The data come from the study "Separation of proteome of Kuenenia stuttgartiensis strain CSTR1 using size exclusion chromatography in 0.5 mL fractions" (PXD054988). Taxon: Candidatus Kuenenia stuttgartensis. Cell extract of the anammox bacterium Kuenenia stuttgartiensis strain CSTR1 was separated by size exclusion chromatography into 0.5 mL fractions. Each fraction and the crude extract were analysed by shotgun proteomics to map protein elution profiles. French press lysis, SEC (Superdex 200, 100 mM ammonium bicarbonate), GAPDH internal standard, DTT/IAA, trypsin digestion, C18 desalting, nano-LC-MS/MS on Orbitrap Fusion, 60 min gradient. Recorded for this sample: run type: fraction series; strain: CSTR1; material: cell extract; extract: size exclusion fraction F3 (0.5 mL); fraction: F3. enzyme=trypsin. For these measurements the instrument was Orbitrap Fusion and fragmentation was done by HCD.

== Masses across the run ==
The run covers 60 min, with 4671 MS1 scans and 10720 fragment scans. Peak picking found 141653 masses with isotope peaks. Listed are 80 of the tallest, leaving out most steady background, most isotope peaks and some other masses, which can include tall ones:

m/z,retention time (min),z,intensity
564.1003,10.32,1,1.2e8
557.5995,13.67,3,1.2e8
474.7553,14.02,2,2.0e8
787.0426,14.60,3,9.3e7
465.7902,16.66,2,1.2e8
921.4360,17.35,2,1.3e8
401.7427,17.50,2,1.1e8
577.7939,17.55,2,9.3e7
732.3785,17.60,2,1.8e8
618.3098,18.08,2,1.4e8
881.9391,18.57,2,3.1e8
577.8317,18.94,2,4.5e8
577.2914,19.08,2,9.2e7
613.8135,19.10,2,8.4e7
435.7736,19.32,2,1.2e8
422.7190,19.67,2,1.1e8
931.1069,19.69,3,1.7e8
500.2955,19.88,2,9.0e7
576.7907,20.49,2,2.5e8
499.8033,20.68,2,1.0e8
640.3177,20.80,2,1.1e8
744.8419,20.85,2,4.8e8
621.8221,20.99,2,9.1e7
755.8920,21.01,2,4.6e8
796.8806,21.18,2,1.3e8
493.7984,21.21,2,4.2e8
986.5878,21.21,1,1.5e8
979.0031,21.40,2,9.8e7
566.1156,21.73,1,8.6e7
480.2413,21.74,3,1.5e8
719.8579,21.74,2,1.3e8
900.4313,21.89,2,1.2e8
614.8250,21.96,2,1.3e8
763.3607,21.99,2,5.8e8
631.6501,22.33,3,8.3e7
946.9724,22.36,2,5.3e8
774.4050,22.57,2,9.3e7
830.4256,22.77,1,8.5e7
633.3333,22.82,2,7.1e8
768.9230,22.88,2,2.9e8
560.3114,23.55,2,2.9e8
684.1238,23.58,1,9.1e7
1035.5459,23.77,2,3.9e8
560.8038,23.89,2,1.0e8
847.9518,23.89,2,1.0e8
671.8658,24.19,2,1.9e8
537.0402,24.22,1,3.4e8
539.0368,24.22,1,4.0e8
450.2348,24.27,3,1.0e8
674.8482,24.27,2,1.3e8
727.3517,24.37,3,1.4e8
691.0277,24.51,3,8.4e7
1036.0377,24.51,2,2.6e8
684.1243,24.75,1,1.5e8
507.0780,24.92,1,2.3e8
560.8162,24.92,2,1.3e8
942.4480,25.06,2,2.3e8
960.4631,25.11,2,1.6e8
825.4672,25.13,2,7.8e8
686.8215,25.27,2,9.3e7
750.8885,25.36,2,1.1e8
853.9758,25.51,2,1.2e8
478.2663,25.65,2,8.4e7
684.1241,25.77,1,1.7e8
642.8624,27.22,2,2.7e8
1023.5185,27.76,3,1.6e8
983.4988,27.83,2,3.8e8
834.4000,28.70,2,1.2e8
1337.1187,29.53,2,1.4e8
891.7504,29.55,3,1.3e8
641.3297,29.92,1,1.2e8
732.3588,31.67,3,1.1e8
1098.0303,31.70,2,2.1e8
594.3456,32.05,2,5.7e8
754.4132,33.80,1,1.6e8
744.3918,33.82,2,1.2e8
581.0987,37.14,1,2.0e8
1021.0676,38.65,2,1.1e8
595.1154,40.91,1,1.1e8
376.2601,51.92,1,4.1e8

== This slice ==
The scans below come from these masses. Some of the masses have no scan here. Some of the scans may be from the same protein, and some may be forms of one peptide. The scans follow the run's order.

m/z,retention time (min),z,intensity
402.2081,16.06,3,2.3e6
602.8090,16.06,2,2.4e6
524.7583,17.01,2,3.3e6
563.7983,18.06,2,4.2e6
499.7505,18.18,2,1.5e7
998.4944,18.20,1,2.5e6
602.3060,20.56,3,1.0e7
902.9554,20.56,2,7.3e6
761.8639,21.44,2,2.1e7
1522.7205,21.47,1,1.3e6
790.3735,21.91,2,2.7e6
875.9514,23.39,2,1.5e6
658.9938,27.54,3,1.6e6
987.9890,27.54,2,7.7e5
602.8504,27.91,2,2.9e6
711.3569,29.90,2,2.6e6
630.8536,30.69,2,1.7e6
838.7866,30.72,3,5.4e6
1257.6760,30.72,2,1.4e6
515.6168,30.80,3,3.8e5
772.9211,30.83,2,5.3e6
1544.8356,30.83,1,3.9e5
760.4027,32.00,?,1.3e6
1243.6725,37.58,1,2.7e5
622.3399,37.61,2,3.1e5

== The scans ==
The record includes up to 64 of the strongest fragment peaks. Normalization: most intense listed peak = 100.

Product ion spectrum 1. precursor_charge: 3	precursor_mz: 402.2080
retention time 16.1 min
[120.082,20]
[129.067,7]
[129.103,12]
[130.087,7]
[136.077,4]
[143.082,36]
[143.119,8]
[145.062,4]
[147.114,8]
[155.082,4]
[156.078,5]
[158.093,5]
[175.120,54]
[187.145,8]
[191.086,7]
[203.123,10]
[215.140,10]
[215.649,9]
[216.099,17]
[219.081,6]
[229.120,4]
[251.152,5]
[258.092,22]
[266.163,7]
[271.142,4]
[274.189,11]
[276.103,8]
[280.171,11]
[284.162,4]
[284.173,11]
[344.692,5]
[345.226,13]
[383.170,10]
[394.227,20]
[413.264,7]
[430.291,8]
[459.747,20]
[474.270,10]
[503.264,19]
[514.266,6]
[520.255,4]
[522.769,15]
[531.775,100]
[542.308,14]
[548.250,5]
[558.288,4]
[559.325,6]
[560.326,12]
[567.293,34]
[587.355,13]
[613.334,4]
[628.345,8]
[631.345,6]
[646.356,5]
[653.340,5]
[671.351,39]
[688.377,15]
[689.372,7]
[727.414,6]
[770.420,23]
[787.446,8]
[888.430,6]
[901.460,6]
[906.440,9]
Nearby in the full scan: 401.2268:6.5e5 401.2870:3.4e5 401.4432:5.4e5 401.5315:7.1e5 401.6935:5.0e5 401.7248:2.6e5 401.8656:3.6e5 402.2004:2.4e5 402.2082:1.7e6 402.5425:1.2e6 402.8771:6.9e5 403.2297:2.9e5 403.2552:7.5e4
Fragment annotation: y1 (175.120), y3 (430.291), y3^2 (215.649), y4^2 (280.171), y5 (688.377), y5^2 (344.692), y6 (787.446), y6^2 (394.227), y7^2 (459.747), y8^2 (503.264), y9^2 (531.775), y10^2 (567.293), b2 (143.082), y1-NH3 (158.093), y3-NH3 (413.264), y4-NH3 (542.308), y5-NH3 (671.351), y6-NH3 (770.420), y7-NH3 (901.460), y9-H2O^2 (522.769), y10-H2O^2 (558.288), int AG (129.067), int GS (145.062), int SM-CO (191.086), int AGS (216.099), int SM (219.081), int VE (229.120), int GSM-H2O (258.092), int GSM (276.103), int EEVR (514.266)
Likeliest peptide: AAGSMVEEVRR (near certain, 99%)
Source protein: Putative K(+)-stimulated pyrophosphate-energized sodium pump (ppa, Q1PZR6, Kuenenia stuttgartiensis)

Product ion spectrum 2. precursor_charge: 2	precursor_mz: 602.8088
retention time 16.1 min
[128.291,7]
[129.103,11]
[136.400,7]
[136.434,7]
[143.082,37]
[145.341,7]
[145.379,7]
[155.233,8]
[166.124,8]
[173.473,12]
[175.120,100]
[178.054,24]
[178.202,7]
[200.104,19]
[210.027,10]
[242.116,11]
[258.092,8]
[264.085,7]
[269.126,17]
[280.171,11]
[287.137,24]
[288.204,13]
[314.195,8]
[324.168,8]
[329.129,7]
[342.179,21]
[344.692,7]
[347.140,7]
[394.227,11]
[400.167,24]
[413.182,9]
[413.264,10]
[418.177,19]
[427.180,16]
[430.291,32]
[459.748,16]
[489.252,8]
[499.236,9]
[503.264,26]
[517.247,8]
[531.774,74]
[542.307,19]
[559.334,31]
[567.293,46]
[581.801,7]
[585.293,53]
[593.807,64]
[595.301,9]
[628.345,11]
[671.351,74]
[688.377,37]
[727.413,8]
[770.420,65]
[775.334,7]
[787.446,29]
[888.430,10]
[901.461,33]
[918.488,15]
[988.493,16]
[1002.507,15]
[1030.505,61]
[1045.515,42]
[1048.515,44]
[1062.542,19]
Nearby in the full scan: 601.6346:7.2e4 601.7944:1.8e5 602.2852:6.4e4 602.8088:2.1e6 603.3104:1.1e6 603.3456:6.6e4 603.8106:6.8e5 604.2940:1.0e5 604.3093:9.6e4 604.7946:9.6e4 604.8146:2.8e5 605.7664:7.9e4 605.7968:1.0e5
Same neutral mass as scan 1, at another charge and at about the same time. Recurring here: that scan's y5, y5^2, y6, y6^2, y7^2, y8^2, y9^2 and y10^2.
Fragment annotation: y1 (175.120), y3 (430.291), y4 (559.334), y5 (688.377), y5^2 (344.692), y6 (787.446), y6^2 (394.227), y7 (918.488), y7^2 (459.748), y8^2 (503.264), y9 (1062.542), y9^2 (531.774), y10^2 (567.293), b2 (143.082), b3 (200.104), b4 (287.137), b5 (418.177), b6 (517.247), b8 (775.334), b10 (1030.505), y2-NH3 (314.195), y3-NH3 (413.264), y4-NH3 (542.307), y5-NH3 (671.351), y6-NH3 (770.420), y7-NH3 (901.461), y8-NH3 (988.493), y9-NH3 (1045.515), b4-H2O (269.126), b5-H2O (400.167), b6-H2O (499.236), a6 (489.252), a10 (1002.507), prec-H2O^2 (593.807), int AGSM (347.140)
Likeliest peptide: AAGSMVEEVRR (near certain, 99%)
Source protein: Putative K(+)-stimulated pyrophosphate-energized sodium pump (ppa, Q1PZR6, Kuenenia stuttgartiensis)

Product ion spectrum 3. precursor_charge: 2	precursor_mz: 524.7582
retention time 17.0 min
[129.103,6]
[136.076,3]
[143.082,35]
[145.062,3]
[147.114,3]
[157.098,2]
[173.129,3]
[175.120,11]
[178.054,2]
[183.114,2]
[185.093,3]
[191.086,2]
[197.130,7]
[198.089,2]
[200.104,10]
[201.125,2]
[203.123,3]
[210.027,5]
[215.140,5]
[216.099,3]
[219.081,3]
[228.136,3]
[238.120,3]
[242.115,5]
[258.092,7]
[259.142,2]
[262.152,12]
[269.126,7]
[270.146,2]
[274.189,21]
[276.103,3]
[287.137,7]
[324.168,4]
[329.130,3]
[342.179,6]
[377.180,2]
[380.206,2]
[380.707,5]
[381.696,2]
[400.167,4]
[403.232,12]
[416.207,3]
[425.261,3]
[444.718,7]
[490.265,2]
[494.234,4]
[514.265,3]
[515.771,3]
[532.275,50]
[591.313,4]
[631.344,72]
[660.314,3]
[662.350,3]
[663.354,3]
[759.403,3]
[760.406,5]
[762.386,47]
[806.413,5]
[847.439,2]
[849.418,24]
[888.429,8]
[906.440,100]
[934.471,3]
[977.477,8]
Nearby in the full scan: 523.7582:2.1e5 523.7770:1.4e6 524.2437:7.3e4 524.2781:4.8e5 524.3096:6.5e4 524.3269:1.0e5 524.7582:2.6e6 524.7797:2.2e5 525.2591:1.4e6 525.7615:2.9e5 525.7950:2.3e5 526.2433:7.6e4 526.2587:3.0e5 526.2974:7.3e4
Relative to scan 1, the neutral mass is about 156.10 Da lighter. The peaks in common include scan 1's b2 and y1. Shifted by that mass, divided by the ion's charge: that scan's y3 to 274.189 (y2 here), y5 to 532.275 (y4 here), y6 to 631.344 (y5 here), y7^2 to 381.696 (y6^2 here).
Fragment annotation: y1 (175.120), y2 (274.189), y3 (403.232), y4 (532.275), y5 (631.344), y6 (762.386), y6^2 (381.696), y7 (849.418), y8 (906.440), y9 (977.477), b2 (143.082), b3 (200.104), b4 (287.137), y4-H2O (514.265), y7-H2O^2 (416.207), y8-H2O (888.429), y8-H2O^2 (444.718), b4-H2O (269.126), b5-H2O (400.167), a4 (259.142), int GS (145.062), int SM-CO (191.086), int AGS-H2O (198.089), int AGS (216.099), int SM (219.081), int GSM-H2O (258.092), int GSM (276.103)
Likeliest peptide: AAGSMVEEVR (near certain, 99%)
Source protein: Putative K(+)-stimulated pyrophosphate-energized sodium pump (ppa, Q1PZR6, Kuenenia stuttgartiensis)

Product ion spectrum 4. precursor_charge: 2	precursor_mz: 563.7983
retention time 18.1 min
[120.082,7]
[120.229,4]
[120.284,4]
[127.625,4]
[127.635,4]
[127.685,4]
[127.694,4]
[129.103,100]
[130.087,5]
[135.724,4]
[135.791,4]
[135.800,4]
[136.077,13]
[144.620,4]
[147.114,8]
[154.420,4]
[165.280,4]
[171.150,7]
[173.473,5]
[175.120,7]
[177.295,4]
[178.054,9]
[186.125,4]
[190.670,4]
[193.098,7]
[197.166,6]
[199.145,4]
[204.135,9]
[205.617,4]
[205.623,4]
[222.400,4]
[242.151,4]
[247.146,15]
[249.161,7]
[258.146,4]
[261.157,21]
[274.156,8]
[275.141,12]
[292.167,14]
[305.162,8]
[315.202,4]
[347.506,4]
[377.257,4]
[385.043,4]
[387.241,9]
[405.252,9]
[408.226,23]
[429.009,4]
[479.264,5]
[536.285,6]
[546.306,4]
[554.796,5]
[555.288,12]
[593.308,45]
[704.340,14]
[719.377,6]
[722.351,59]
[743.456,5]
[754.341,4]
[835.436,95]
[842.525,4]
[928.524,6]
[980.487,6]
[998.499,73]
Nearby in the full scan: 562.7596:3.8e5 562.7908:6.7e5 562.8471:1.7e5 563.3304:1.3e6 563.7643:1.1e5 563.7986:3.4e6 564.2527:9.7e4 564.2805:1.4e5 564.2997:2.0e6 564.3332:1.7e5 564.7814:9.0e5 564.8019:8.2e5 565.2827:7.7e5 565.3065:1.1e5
Fragment annotation: y1 (147.114), y2 (204.135), y3 (261.157), y4 (408.226), y5 (479.264), y6 (536.285), y7 (593.308), y8 (722.351), y9 (835.436), y10 (998.499), b2 (292.167), b3 (405.252), b7 (719.377), b10 (980.487), y1-H2O (129.103), y1-NH3 (130.087), y2-H2O (186.125), y8-H2O (704.340), b2-H2O (274.156), b2-NH3 (275.141), b3-H2O (387.241), a3 (377.257), prec-H2O^2 (554.796), prec-NH3^2 (555.288), imm(F) (120.082), imm(Y) (136.077)
Likeliest peptide: KYIEGGAFGGK (near certain, 99%)
Source protein: Putative K(+)-stimulated pyrophosphate-energized sodium pump (ppa, Q1PZR6, Kuenenia stuttgartiensis)

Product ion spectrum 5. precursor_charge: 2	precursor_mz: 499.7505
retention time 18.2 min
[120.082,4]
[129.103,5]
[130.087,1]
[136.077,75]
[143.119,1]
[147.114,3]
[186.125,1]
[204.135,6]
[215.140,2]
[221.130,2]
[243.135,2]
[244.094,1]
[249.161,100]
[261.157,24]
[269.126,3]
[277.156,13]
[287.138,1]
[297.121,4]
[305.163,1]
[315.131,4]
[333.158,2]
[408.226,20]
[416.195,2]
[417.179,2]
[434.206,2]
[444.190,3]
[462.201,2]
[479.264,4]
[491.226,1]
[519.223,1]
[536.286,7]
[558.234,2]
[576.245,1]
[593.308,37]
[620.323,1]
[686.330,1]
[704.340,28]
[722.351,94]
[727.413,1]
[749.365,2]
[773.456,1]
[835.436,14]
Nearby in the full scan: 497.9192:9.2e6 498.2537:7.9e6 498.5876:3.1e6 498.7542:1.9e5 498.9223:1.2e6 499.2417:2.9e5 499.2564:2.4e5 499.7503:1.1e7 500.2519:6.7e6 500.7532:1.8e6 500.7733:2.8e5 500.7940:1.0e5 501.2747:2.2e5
Compared with scan 4, this peptide measures about 128.10 Da lighter. The peaks in common include that scan's y2, y3, y4, y5, y6, y7, y8 and y9. Shifted by that mass: scan 4's b3 to 277.156 (b2 here).
Fragment annotation: y1 (147.114), y2 (204.135), y3 (261.157), y4 (408.226), y5 (479.264), y6 (536.286), y7 (593.308), y8 (722.351), y9 (835.436), b2 (277.156), y1-H2O (129.103), y1-NH3 (130.087), y2-H2O (186.125), y8-H2O (704.340), a2 (249.161), int IE-CO (215.140), int IE (243.135), int EGG (244.094), int EGGA (315.131), int GGAF (333.158), imm(F) (120.082), imm(Y) (136.077)
Likeliest peptide: YIEGGAFGGK (near certain, 99%)
Source protein: Putative K(+)-stimulated pyrophosphate-energized sodium pump (ppa, Q1PZR6, Kuenenia stuttgartiensis)

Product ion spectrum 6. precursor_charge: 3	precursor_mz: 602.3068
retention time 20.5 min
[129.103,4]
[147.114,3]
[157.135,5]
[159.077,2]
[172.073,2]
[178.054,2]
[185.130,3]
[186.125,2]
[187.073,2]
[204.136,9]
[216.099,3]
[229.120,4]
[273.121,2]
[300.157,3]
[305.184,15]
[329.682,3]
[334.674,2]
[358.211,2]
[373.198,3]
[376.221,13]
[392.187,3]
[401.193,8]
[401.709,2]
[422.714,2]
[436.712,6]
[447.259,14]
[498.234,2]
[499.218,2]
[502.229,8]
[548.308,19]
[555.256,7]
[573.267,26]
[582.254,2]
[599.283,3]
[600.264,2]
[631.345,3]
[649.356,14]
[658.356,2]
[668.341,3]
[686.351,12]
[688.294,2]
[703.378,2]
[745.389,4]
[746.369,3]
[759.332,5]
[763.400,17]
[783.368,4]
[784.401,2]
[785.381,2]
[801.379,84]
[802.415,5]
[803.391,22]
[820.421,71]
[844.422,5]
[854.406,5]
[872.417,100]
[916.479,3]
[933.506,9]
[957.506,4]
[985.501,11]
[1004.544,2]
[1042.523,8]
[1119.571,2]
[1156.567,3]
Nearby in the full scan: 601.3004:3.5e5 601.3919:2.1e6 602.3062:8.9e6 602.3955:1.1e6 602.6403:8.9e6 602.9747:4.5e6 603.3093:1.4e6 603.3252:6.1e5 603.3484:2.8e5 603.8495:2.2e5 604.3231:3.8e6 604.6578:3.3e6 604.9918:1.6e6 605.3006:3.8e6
Fragment annotation: y1 (147.114), y2 (204.136), y3 (305.184), y4 (376.221), y5 (447.259), y6 (548.308), y7 (649.356), y8 (763.400), y9 (820.421), y10 (933.506), y11 (1004.544), y12 (1119.571), b4 (502.229), b5 (573.267), b6 (686.351), b7 (801.379), b7^2 (401.193), b8 (872.417), b8^2 (436.712), b9 (985.501), b10 (1042.523), b11 (1156.567), y1-H2O (129.103), y2-H2O (186.125), y4-H2O (358.211), y7-H2O (631.345), y8-H2O (745.389), y8-NH3 (746.369), y8-H2O^2 (373.198), y9-H2O (802.415), y9-NH3 (803.391), y9-H2O^2 (401.709), y10-NH3 (916.479), b5-H2O (555.256), b6-H2O (668.341), b6-H2O^2 (334.674), b7-H2O (783.368), b7-H2O^2 (392.187), b8-H2O (854.406), a6 (658.356), a8 (844.422), a9 (957.506), int AL-CO (157.135), int TG (159.077), int GN (172.073), int AL (185.130), int DA (187.073), int NT (216.099), int LD (229.120), int GNT (273.121), int DAL (300.157)
Likeliest peptide: ERTDALDALGNTTAATGK (near certain, 99%)
Source protein: Putative K(+)-stimulated pyrophosphate-energized sodium pump (ppa, Q1PZR6, Kuenenia stuttgartiensis)

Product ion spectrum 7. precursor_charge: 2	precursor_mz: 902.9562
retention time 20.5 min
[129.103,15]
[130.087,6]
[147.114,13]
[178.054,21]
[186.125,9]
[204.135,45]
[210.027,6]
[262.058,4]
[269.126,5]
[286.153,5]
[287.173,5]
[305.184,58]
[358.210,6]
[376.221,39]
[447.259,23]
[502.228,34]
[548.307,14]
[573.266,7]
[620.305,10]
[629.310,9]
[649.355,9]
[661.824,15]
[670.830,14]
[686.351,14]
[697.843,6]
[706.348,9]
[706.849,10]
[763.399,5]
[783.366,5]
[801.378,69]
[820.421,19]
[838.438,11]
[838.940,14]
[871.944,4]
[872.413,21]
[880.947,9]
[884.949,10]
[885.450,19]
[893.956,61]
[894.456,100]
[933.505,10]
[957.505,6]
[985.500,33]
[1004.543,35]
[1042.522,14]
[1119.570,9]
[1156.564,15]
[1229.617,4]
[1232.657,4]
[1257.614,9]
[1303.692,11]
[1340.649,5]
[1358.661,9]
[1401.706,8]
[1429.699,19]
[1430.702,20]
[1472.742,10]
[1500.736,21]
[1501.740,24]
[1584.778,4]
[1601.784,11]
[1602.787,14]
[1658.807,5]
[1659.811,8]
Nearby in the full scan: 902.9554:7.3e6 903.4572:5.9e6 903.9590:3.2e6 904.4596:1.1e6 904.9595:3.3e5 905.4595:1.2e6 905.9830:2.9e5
The same neutral mass as scan 6, at another charge and at about the same time. Recurring here: scan 6's y5, y6, y7, y8, y9, y10, y11 and y12.
Fragment annotation: y1 (147.114), y2 (204.135), y3 (305.184), y4 (376.221), y5 (447.259), y6 (548.307), y7 (649.355), y8 (763.399), y9 (820.421), y10 (933.505), y11 (1004.543), y12 (1119.570), y13 (1232.657), y14 (1303.692), y17^2 (838.438), b2 (286.153), b4 (502.228), b5 (573.266), b6 (686.351), b7 (801.378), b8 (872.413), b9 (985.500), b10 (1042.522), b11 (1156.564), b12 (1257.614), b12^2 (629.310), b13 (1358.661), b14 (1429.699), b15 (1500.736), b16 (1601.784), b17 (1658.807), y1-H2O (129.103), y1-NH3 (130.087), y2-H2O (186.125), y3-H2O (287.173), y4-H2O (358.210), y15-NH3 (1401.706), b2-NH3 (269.126), b7-H2O (783.366), b12-H2O^2 (620.305), b13-H2O (1340.649), b13-H2O^2 (670.830), b14-H2O^2 (706.348), a9 (957.505), a12 (1229.617), a15 (1472.742), prec-H2O^2 (893.956), b14-H2O^2 iso1 (706.849), y17^2 iso1 (838.940), prec-H2O^2 iso1 (894.456), b14 iso1 (1430.702), b15 iso1 (1501.740), b16 iso1 (1602.787), b17 iso1 (1659.811)
Likeliest peptide: ERTDALDALGNTTAATGK (near certain, 99%)
Source protein: Putative K(+)-stimulated pyrophosphate-energized sodium pump (ppa, Q1PZR6, Kuenenia stuttgartiensis)

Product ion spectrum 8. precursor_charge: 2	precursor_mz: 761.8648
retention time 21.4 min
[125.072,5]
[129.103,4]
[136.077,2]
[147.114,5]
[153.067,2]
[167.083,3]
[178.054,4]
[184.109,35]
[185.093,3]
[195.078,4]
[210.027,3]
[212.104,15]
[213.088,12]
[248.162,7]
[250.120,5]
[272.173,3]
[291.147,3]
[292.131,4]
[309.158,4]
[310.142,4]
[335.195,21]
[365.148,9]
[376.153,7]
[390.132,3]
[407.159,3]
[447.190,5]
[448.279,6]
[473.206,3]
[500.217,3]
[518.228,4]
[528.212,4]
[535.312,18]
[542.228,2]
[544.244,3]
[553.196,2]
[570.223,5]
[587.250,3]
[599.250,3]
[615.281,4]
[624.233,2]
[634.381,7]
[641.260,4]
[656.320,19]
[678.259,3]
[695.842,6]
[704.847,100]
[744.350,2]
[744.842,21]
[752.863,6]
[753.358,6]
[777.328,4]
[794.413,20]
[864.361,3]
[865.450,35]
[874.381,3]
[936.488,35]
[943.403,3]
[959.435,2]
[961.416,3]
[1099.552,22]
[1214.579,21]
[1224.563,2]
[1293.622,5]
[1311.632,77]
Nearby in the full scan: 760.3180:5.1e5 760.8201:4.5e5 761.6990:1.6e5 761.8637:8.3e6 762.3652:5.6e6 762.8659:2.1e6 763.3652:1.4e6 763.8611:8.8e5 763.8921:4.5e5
Fragment annotation: y1 (147.114), y2 (248.162), y3 (335.195), y4 (448.279), y5 (535.312), y6 (634.381), y7 (794.413), y8 (865.450), y9 (936.488), y10 (1099.552), y11 (1214.579), y12 (1311.632), y12^2 (656.320), y13^2 (704.847), b2 (212.104), b3 (309.158), b5 (587.250), y1-H2O (129.103), y12-H2O (1293.622), y13-H2O^2 (695.842), b2-NH3 (195.078), b3-H2O (291.147), b3-NH3 (292.131), b4-NH3 (407.159), b5-NH3 (570.223), b6-NH3 (641.260), a2 (184.109), prec-H2O^2 (752.863), prec-NH3^2 (753.358), int PD-CO (185.093), int PD (213.088), int PPD (310.142), int PDY (376.153), int PDYA (447.190), int PPDY (473.206), int PDYAA (518.228), int PPDYA (544.244), int PPDYAA (615.281), int PDYAAC[Carbamidomethyl] (678.259), imm(Y) (136.077)
Likeliest peptide: NPPDYAAC[Carbamidomethyl]VSISTK (near certain, 99%)
Source protein: Putative K(+)-stimulated pyrophosphate-energized sodium pump (ppa, Q1PZR6, Kuenenia stuttgartiensis)

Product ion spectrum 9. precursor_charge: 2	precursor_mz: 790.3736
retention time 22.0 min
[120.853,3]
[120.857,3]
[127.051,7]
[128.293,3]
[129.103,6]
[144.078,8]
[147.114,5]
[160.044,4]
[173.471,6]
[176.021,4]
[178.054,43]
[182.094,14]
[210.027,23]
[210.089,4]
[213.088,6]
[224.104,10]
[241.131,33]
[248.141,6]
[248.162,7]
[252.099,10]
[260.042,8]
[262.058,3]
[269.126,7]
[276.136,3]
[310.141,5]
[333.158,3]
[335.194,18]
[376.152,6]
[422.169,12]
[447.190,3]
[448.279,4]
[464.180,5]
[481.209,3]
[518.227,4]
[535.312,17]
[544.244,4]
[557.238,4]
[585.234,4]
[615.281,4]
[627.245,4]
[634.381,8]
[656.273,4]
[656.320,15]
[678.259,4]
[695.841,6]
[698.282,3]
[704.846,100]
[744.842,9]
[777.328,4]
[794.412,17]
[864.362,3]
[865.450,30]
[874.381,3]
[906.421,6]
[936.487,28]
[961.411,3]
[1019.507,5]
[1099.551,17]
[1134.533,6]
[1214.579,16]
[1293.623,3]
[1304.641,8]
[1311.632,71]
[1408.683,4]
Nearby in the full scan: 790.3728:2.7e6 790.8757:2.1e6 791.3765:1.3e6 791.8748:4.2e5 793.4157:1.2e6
Fragment annotation: y1 (147.114), y2 (248.162), y3 (335.194), y4 (448.279), y5 (535.312), y6 (634.381), y7 (794.412), y8 (865.450), y9 (936.487), y10 (1099.551), y11 (1214.579), y12 (1311.632), y12^2 (656.320), y13 (1408.683), y13^2 (704.846), b2 (269.126), b4 (481.209), y1-H2O (129.103), y12-H2O (1293.623), y13-H2O^2 (695.841), b2-NH3 (252.099), b4-NH3 (464.180), b5-NH3 (627.245), b6-NH3 (698.282), a1 (144.078), a2 (241.131), int PD (213.088), int PPD (310.141), int PDY (376.152), int PDYA (447.190), int PDYAA (518.227), int PPDYA (544.244), int PPDYAA (615.281), int PDYAAC[Carbamidomethyl] (678.259)
Likeliest peptide: [Carbamidomethyl]-NPPDYAAC[Carbamidomethyl]VSISTK (long shot, 30%)
Source protein: Putative K(+)-stimulated pyrophosphate-energized sodium pump (ppa, Q1PZR6, Kuenenia stuttgartiensis), if the peptide is right

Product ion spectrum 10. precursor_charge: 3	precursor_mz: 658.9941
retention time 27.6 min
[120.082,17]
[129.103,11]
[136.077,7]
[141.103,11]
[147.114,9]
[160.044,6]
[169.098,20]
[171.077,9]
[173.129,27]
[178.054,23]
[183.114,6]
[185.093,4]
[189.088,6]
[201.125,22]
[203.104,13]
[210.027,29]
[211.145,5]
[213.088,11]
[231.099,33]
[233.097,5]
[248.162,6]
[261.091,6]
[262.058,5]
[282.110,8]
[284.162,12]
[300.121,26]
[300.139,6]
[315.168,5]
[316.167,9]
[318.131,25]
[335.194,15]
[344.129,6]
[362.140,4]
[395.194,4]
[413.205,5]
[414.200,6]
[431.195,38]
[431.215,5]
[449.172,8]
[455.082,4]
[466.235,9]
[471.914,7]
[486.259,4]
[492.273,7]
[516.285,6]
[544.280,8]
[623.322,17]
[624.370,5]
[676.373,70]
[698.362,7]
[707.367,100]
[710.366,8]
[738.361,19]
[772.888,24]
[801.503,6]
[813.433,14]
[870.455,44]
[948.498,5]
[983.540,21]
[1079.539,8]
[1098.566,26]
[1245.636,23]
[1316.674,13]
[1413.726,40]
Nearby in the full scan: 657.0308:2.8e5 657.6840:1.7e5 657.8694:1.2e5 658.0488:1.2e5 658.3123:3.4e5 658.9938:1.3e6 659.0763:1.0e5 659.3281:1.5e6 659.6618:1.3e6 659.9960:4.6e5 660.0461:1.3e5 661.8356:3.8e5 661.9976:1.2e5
Fragment annotation: y1 (147.114), y2 (248.162), y3 (335.194), y4 (466.235), y6 (676.373), y7 (813.433), y8 (870.455), y9 (983.540), y9^2 (492.273), y10 (1098.566), y11 (1245.636), y11^2 (623.322), y12 (1316.674), y13 (1413.726), y13^2 (707.367), y14^2 (772.888), b2 (201.125), b4 (431.215), y1-H2O (129.103), y13-H2O^2 (698.362), b2-H2O (183.114), b3-H2O (284.162), b4-H2O (413.205), a2 (173.129), int PA-CO (141.103), int PA (169.098), int ST-H2O (171.077), int ST (189.088), int TE-CO (203.104), int PL (211.145), int TE-H2O (213.088), int TE (231.099), int EM-CO (233.097), int EM (261.091), int STE-H2O (300.121), int MPA (300.139), int PAF (316.167), int STE (318.131), int TEM-H2O (344.129), int TEM (362.140), int PAFD (431.195), int STEM (449.172), int PAFDI (544.280), imm(F) (120.082)
Likeliest peptide: ISTEMPAFDIGHPLMSTK (near certain, 99%)
Source protein: Putative K(+)-stimulated pyrophosphate-energized sodium pump (ppa, Q1PZR6, Kuenenia stuttgartiensis)

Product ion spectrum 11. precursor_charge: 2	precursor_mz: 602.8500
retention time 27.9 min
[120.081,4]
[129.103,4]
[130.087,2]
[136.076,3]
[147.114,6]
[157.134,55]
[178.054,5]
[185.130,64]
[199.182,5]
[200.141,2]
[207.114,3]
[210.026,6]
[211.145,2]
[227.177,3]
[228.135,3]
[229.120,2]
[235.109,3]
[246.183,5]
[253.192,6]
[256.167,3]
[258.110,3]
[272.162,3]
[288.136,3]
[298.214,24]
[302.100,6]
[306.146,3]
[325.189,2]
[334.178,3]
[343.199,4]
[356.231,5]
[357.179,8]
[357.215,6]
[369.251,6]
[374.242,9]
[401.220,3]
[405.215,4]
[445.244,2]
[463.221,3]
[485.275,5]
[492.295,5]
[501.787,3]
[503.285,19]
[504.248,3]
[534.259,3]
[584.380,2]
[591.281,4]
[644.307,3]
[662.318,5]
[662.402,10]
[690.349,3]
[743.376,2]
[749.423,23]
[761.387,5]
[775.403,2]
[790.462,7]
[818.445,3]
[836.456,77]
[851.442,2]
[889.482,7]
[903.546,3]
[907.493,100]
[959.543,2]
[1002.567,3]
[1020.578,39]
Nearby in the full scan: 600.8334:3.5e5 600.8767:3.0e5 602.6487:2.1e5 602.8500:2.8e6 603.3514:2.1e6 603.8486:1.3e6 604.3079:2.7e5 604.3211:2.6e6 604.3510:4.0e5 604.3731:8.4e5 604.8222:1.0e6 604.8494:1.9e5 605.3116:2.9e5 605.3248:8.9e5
Fragment annotation: y1 (147.114), y2 (246.183), y3 (374.242), y4 (503.285), y6 (749.423), y7 (836.456), y8 (907.493), y9 (1020.578), b2 (185.130), b3 (298.214), b4 (369.251), y1-H2O (129.103), y1-NH3 (130.087), y3-H2O (356.231), y3-NH3 (357.215), y4-H2O (485.275), y7-H2O (818.445), y8-H2O (889.482), y8-H2O^2 (445.244), y9-H2O (1002.567), y9-H2O^2 (501.787), a2 (157.134), int LI-CO (199.182), int QV-CO (200.141), int SF-CO (207.114), int LI (227.177), int QV (228.135), int VE (229.120), int SF (235.109), int EQ (258.110), int IAS (272.162), int ASF-H2O (288.136), int ASF (306.146), int SFV (334.178), int VEQ (357.179), int ASFV (405.215), int SFVE (463.221), int FVEQ (504.248), imm(F) (120.081)
Likeliest peptide: ALIASFVEQVK (near certain, 99%)
Source protein: Putative K(+)-stimulated pyrophosphate-energized sodium pump (ppa, Q1PZR6, Kuenenia stuttgartiensis)

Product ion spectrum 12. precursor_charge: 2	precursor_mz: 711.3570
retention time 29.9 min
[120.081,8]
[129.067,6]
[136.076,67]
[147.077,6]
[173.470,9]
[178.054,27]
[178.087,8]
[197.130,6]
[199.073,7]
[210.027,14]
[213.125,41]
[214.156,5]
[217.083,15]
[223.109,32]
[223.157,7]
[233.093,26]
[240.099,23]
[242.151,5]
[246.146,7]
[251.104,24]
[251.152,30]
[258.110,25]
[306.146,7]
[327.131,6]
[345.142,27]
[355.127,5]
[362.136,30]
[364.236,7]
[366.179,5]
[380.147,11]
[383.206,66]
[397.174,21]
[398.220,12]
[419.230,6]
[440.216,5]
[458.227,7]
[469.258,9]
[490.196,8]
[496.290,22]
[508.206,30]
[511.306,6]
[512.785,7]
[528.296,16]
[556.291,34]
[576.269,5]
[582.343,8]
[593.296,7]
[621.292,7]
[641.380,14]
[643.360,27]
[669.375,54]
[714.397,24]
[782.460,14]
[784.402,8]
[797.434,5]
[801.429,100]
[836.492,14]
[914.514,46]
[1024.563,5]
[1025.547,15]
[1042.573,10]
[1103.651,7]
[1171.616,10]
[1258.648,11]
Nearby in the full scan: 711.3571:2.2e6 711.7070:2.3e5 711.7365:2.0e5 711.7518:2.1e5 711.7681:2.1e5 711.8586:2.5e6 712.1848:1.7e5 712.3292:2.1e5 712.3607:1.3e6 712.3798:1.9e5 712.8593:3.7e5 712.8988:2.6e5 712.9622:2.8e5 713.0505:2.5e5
Fragment annotation: y2 (246.146), y3 (383.206), y4 (496.290), y5 (643.360), y6 (714.397), y7 (801.429), y8 (914.514), y9 (1042.573), y10 (1171.616), y11 (1258.648), b2 (251.104), b3 (380.147), b4 (508.206), b5 (621.292), y3-NH3 (366.179), y7-NH3 (784.402), y9-H2O (1024.563), y9-NH3 (1025.547), y9-H2O^2 (512.785), b2-H2O (233.093), b3-H2O (362.136), b4-H2O (490.196), a2 (223.109), a5 (593.296), int SE-H2O (199.073), int QI-CO (214.156), int SE (217.083), int LH-CO (223.157), int EQ-H2O (240.099), int QI (242.151), int LH (251.152), int EQ (258.110), int SAF (306.146), int SEQ-H2O (327.131), int SEQ (345.142), int LHL (364.236), int FLH (398.220), int ISAF (419.230), int SEQI (458.227), int AFLH (469.258), int FLHL (511.306), imm(F) (120.081), imm(Y) (136.076)
Likeliest peptide: YSEQISAFLHLN (near certain, 99%)
Source protein: Putative K(+)-stimulated pyrophosphate-energized sodium pump (ppa, Q1PZR6, Kuenenia stuttgartiensis)

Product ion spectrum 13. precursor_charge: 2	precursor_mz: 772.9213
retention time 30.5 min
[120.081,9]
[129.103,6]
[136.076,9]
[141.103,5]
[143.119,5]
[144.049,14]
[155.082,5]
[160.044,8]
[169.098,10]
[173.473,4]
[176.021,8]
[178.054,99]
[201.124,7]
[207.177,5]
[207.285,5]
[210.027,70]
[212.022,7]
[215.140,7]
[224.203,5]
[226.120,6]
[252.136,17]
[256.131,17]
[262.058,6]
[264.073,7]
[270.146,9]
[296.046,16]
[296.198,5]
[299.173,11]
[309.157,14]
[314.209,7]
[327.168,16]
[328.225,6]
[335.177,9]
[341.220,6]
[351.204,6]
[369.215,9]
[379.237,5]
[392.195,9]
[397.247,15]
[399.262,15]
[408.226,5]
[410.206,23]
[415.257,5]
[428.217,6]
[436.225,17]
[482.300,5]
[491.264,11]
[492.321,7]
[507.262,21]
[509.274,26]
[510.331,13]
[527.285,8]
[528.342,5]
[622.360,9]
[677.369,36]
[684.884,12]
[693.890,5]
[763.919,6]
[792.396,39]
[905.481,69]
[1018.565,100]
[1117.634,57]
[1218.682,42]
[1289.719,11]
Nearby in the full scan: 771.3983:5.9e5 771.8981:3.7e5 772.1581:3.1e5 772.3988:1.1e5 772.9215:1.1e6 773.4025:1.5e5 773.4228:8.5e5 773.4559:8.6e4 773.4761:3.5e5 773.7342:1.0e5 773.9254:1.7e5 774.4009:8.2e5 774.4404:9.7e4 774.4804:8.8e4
Fragment annotation: y3 (335.177), y4 (436.225), y5 (507.262), y7 (677.369), y8 (792.396), y9 (905.481), y10 (1018.565), y11 (1117.634), y12 (1218.682), y13 (1289.719), y14^2 (693.890), b3 (256.131), b4 (327.168), b5 (428.217), b6 (527.285), y1-H2O (129.103), y14-H2O^2 (684.884), b4-H2O (309.157), b5-H2O (410.206), b6-H2O (509.274), b7-H2O (622.360), a4 (299.173), prec-H2O^2 (763.919), int PA-CO (141.103), int GP (155.082), int PA (169.098), int TV (201.124), int GPA (226.120), int PAT-H2O (252.136), int PAT (270.146), int TVI-H2O (296.198), int TVI (314.209), int PATV (369.215), int PATVI (482.300)
Likeliest peptide: TGPATVIIDGIATGMK (near certain, 99%)
Source protein: Putative K(+)-stimulated pyrophosphate-energized sodium pump (ppa, Q1PZR6, Kuenenia stuttgartiensis)

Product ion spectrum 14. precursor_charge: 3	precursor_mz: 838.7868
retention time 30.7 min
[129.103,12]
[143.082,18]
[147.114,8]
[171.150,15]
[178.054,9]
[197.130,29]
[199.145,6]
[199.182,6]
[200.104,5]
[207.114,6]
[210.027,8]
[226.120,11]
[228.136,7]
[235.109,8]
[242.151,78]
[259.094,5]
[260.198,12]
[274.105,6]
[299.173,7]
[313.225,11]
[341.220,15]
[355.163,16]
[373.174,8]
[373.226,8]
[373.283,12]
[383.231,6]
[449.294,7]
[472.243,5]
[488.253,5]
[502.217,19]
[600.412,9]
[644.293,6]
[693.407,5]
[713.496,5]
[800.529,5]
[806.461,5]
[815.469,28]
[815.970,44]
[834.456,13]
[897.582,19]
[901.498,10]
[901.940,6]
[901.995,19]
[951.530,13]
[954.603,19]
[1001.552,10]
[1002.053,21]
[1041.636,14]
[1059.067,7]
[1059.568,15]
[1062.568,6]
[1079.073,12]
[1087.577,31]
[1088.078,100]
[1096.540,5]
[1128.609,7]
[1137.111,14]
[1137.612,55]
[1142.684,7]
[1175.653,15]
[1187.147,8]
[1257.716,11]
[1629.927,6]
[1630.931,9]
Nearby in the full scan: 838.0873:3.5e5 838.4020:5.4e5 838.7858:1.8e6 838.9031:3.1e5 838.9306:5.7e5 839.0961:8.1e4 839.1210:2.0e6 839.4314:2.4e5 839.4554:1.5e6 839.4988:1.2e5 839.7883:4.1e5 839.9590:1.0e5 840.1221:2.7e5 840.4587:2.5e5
Fragment annotation: y1 (147.114), y2 (260.198), y3 (373.283), y5 (600.412), y6 (713.496), y7 (800.529), y8 (897.582), y8^2 (449.294), y9 (954.603), y10 (1041.636), y11 (1142.684), y12 (1257.716), y13^2 (693.407), y15 (1629.927), y15^2 (815.469), y17^2 (901.498), y19^2 (1001.552), y20^2 (1059.067), y21^2 (1087.577), y22^2 (1137.111), b2 (143.082), b3 (242.151), b4 (341.220), y1-H2O (129.103), y15-H2O^2 (806.461), y21-NH3^2 (1079.073), y22-NH3^2 (1128.609), a4 (313.225), int VV-CO (171.150), int VV (199.145), int LN (228.136), int GDT (274.105), int VGDT (373.174), int PFK (373.226), int DPFK (488.253), y15^2 iso1 (815.970), y17^2 iso1 (901.995), y19^2 iso1 (1002.053), y20^2 iso1 (1059.568), y15 iso1 (1630.931)
Likeliest peptide: AAVVGDTVGDPFKDTSGPSLNILLK (near certain, 99%)
Source protein: Putative K(+)-stimulated pyrophosphate-energized sodium pump (ppa, Q1PZR6, Kuenenia stuttgartiensis)

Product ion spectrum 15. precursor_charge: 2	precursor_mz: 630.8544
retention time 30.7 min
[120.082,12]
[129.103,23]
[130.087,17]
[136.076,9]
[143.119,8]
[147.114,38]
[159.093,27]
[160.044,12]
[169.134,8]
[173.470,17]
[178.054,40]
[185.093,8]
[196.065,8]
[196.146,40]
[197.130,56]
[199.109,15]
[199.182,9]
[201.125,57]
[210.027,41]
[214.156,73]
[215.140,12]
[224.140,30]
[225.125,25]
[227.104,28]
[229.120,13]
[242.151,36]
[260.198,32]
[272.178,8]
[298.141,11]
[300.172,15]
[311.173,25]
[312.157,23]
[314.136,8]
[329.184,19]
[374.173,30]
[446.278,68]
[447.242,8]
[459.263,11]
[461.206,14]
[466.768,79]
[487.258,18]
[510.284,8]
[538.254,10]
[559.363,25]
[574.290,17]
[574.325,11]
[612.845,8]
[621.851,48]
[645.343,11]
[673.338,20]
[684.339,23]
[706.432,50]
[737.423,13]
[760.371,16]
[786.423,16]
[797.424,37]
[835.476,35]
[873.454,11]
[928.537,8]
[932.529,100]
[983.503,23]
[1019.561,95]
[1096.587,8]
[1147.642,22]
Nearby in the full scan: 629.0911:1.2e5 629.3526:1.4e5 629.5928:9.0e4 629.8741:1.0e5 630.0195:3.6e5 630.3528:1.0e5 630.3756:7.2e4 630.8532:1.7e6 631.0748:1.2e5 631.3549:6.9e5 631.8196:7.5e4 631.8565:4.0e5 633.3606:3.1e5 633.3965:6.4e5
Fragment annotation: y1 (147.114), y2 (260.198), y3 (446.278), y4 (559.363), y5 (706.432), y6 (835.476), y7 (932.529), y7^2 (466.768), y8 (1019.561), y8^2 (510.284), b2 (242.151), b3 (329.184), y1-H2O (129.103), y1-NH3 (130.087), b2-H2O (224.140), b2-NH3 (225.125), b3-H2O (311.173), b3-NH3 (312.157), b5-NH3 (538.254), b6-H2O (684.339), b7-H2O (797.424), b8-H2O (983.503), b9-H2O (1096.587), a2 (214.156), prec-H2O^2 (621.851), int SP (185.093), int PE-CO (199.109), int LS (201.125), int PE (227.104), int IW-CO (272.178), int IW (300.172), int SPE (314.136), int PEF (374.173), int FIW (447.242), int SPEF (461.206), int PEFI (487.258), int PEFIW (673.338), int PEFIWL (786.423), imm(F) (120.082), imm(W) (159.093)
Likeliest peptide: QLSPEFIWLK (near certain, 99%)
Source protein: Aminoglycoside phosphotransferase domain-containing protein (KsCSTR_34680, Q1Q6Z2, Kuenenia stuttgartiensis)

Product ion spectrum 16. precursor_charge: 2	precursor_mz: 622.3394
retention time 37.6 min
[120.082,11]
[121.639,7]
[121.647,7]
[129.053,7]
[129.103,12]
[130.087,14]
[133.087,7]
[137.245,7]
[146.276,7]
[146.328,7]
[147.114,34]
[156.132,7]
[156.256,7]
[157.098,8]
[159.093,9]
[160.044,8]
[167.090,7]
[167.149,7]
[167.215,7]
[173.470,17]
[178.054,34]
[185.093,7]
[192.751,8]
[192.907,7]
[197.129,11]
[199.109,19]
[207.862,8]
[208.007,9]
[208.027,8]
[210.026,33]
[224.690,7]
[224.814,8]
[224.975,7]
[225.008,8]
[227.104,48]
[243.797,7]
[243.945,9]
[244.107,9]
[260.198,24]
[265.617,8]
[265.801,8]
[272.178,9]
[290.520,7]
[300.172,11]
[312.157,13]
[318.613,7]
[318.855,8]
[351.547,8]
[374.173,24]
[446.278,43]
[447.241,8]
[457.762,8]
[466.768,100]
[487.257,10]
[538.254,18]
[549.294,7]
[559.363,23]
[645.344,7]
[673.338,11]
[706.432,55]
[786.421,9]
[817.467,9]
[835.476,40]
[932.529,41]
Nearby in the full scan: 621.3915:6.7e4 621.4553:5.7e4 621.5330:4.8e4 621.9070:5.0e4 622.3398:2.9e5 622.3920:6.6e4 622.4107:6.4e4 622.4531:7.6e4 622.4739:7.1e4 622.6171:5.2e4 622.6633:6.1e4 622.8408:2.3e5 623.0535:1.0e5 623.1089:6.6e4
Relative to scan 15, this peptide measures about 17.03 Da lighter. Shared peaks include scan 15's y1, y2, y3, y4, y5, y6, y7 and y7^2. Shifted by that mass: that scan's b3 to 312.157.
Fragment annotation: y1 (147.114), y2 (260.198), y3 (446.278), y4 (559.363), y5 (706.432), y6 (835.476), y7 (932.529), y7^2 (466.768), b3 (312.157), b5 (538.254), y1-H2O (129.103), y1-NH3 (130.087), y6-H2O (817.467), y7-H2O^2 (457.762), a2 (197.129), int SP-CO (157.098), int SP (185.093), int PE-CO (199.109), int PE (227.104), int IW-CO (272.178), int IW (300.172), int PEF (374.173), int FIW (447.241), int PEFI (487.257), int PEFIW (673.338), int PEFIWL (786.421), imm(F) (120.082), imm(W) (159.093)
Likeliest peptide: [Gln->pyro-Glu]-QLSPEFIWLK (near certain, 99%)
Source protein: Aminoglycoside phosphotransferase domain-containing protein (KsCSTR_34680, Q1Q6Z2, Kuenenia stuttgartiensis)

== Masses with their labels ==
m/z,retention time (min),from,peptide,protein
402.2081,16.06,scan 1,AAGSMVEEVRR,ppa
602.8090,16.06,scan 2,AAGSMVEEVRR,ppa
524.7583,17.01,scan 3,AAGSMVEEVR,ppa
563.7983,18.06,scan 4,KYIEGGAFGGK,ppa
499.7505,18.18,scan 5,YIEGGAFGGK,ppa
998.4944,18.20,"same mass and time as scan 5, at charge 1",YIEGGAFGGK,ppa
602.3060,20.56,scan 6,ERTDALDALGNTTAATGK,ppa
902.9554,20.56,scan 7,ERTDALDALGNTTAATGK,ppa
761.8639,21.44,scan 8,NPPDYAAC[Carbamidomethyl]VSISTK,ppa
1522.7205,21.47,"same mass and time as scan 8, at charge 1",NPPDYAAC[Carbamidomethyl]VSISTK,ppa
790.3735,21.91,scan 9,[Carbamidomethyl]-NPPDYAAC[Carbamidomethyl]VSISTK (only a guess),"ppa, if the peptide is right"
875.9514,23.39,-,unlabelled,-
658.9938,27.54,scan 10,ISTEMPAFDIGHPLMSTK,ppa
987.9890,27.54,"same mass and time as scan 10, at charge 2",ISTEMPAFDIGHPLMSTK,ppa
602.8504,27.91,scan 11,ALIASFVEQVK,ppa
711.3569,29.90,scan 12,YSEQISAFLHLN,ppa
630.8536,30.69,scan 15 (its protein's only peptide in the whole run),QLSPEFIWLK,Aminoglycoside phosphotransferase domain-containing protein (Q1Q6Z2) (rests on one peptide)
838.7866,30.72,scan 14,AAVVGDTVGDPFKDTSGPSLNILLK,ppa
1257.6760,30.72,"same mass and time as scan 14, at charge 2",AAVVGDTVGDPFKDTSGPSLNILLK,ppa
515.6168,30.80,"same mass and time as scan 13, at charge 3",TGPATVIIDGIATGMK,ppa
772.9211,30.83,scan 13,TGPATVIIDGIATGMK,ppa
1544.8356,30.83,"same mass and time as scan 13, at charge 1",TGPATVIIDGIATGMK,ppa
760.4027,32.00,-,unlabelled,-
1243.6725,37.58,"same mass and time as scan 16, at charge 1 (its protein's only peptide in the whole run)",[Gln->pyro-Glu]-QLSPEFIWLK,Aminoglycoside phosphotransferase domain-containing protein (Q1Q6Z2) (rests on one peptide)
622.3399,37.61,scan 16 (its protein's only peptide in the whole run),[Gln->pyro-Glu]-QLSPEFIWLK,Aminoglycoside phosphotransferase domain-containing protein (Q1Q6Z2) (rests on one peptide)

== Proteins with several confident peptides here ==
- Scans 1, 2, 3, 4, 5, 6, 7, 8, 10, 11, 12, 13 and 14: 11 peptides of Putative K(+)-stimulated pyrophosphate-energized sodium pump (ppa, Q1PZR6, Kuenenia stuttgartiensis). These scans cover residues 51-68, 441-456, 531-548, 561-571, 637-647, 660-673, 732-742, 749-773 and 789-800 of its 800 residues. Scan 9 may belong here too.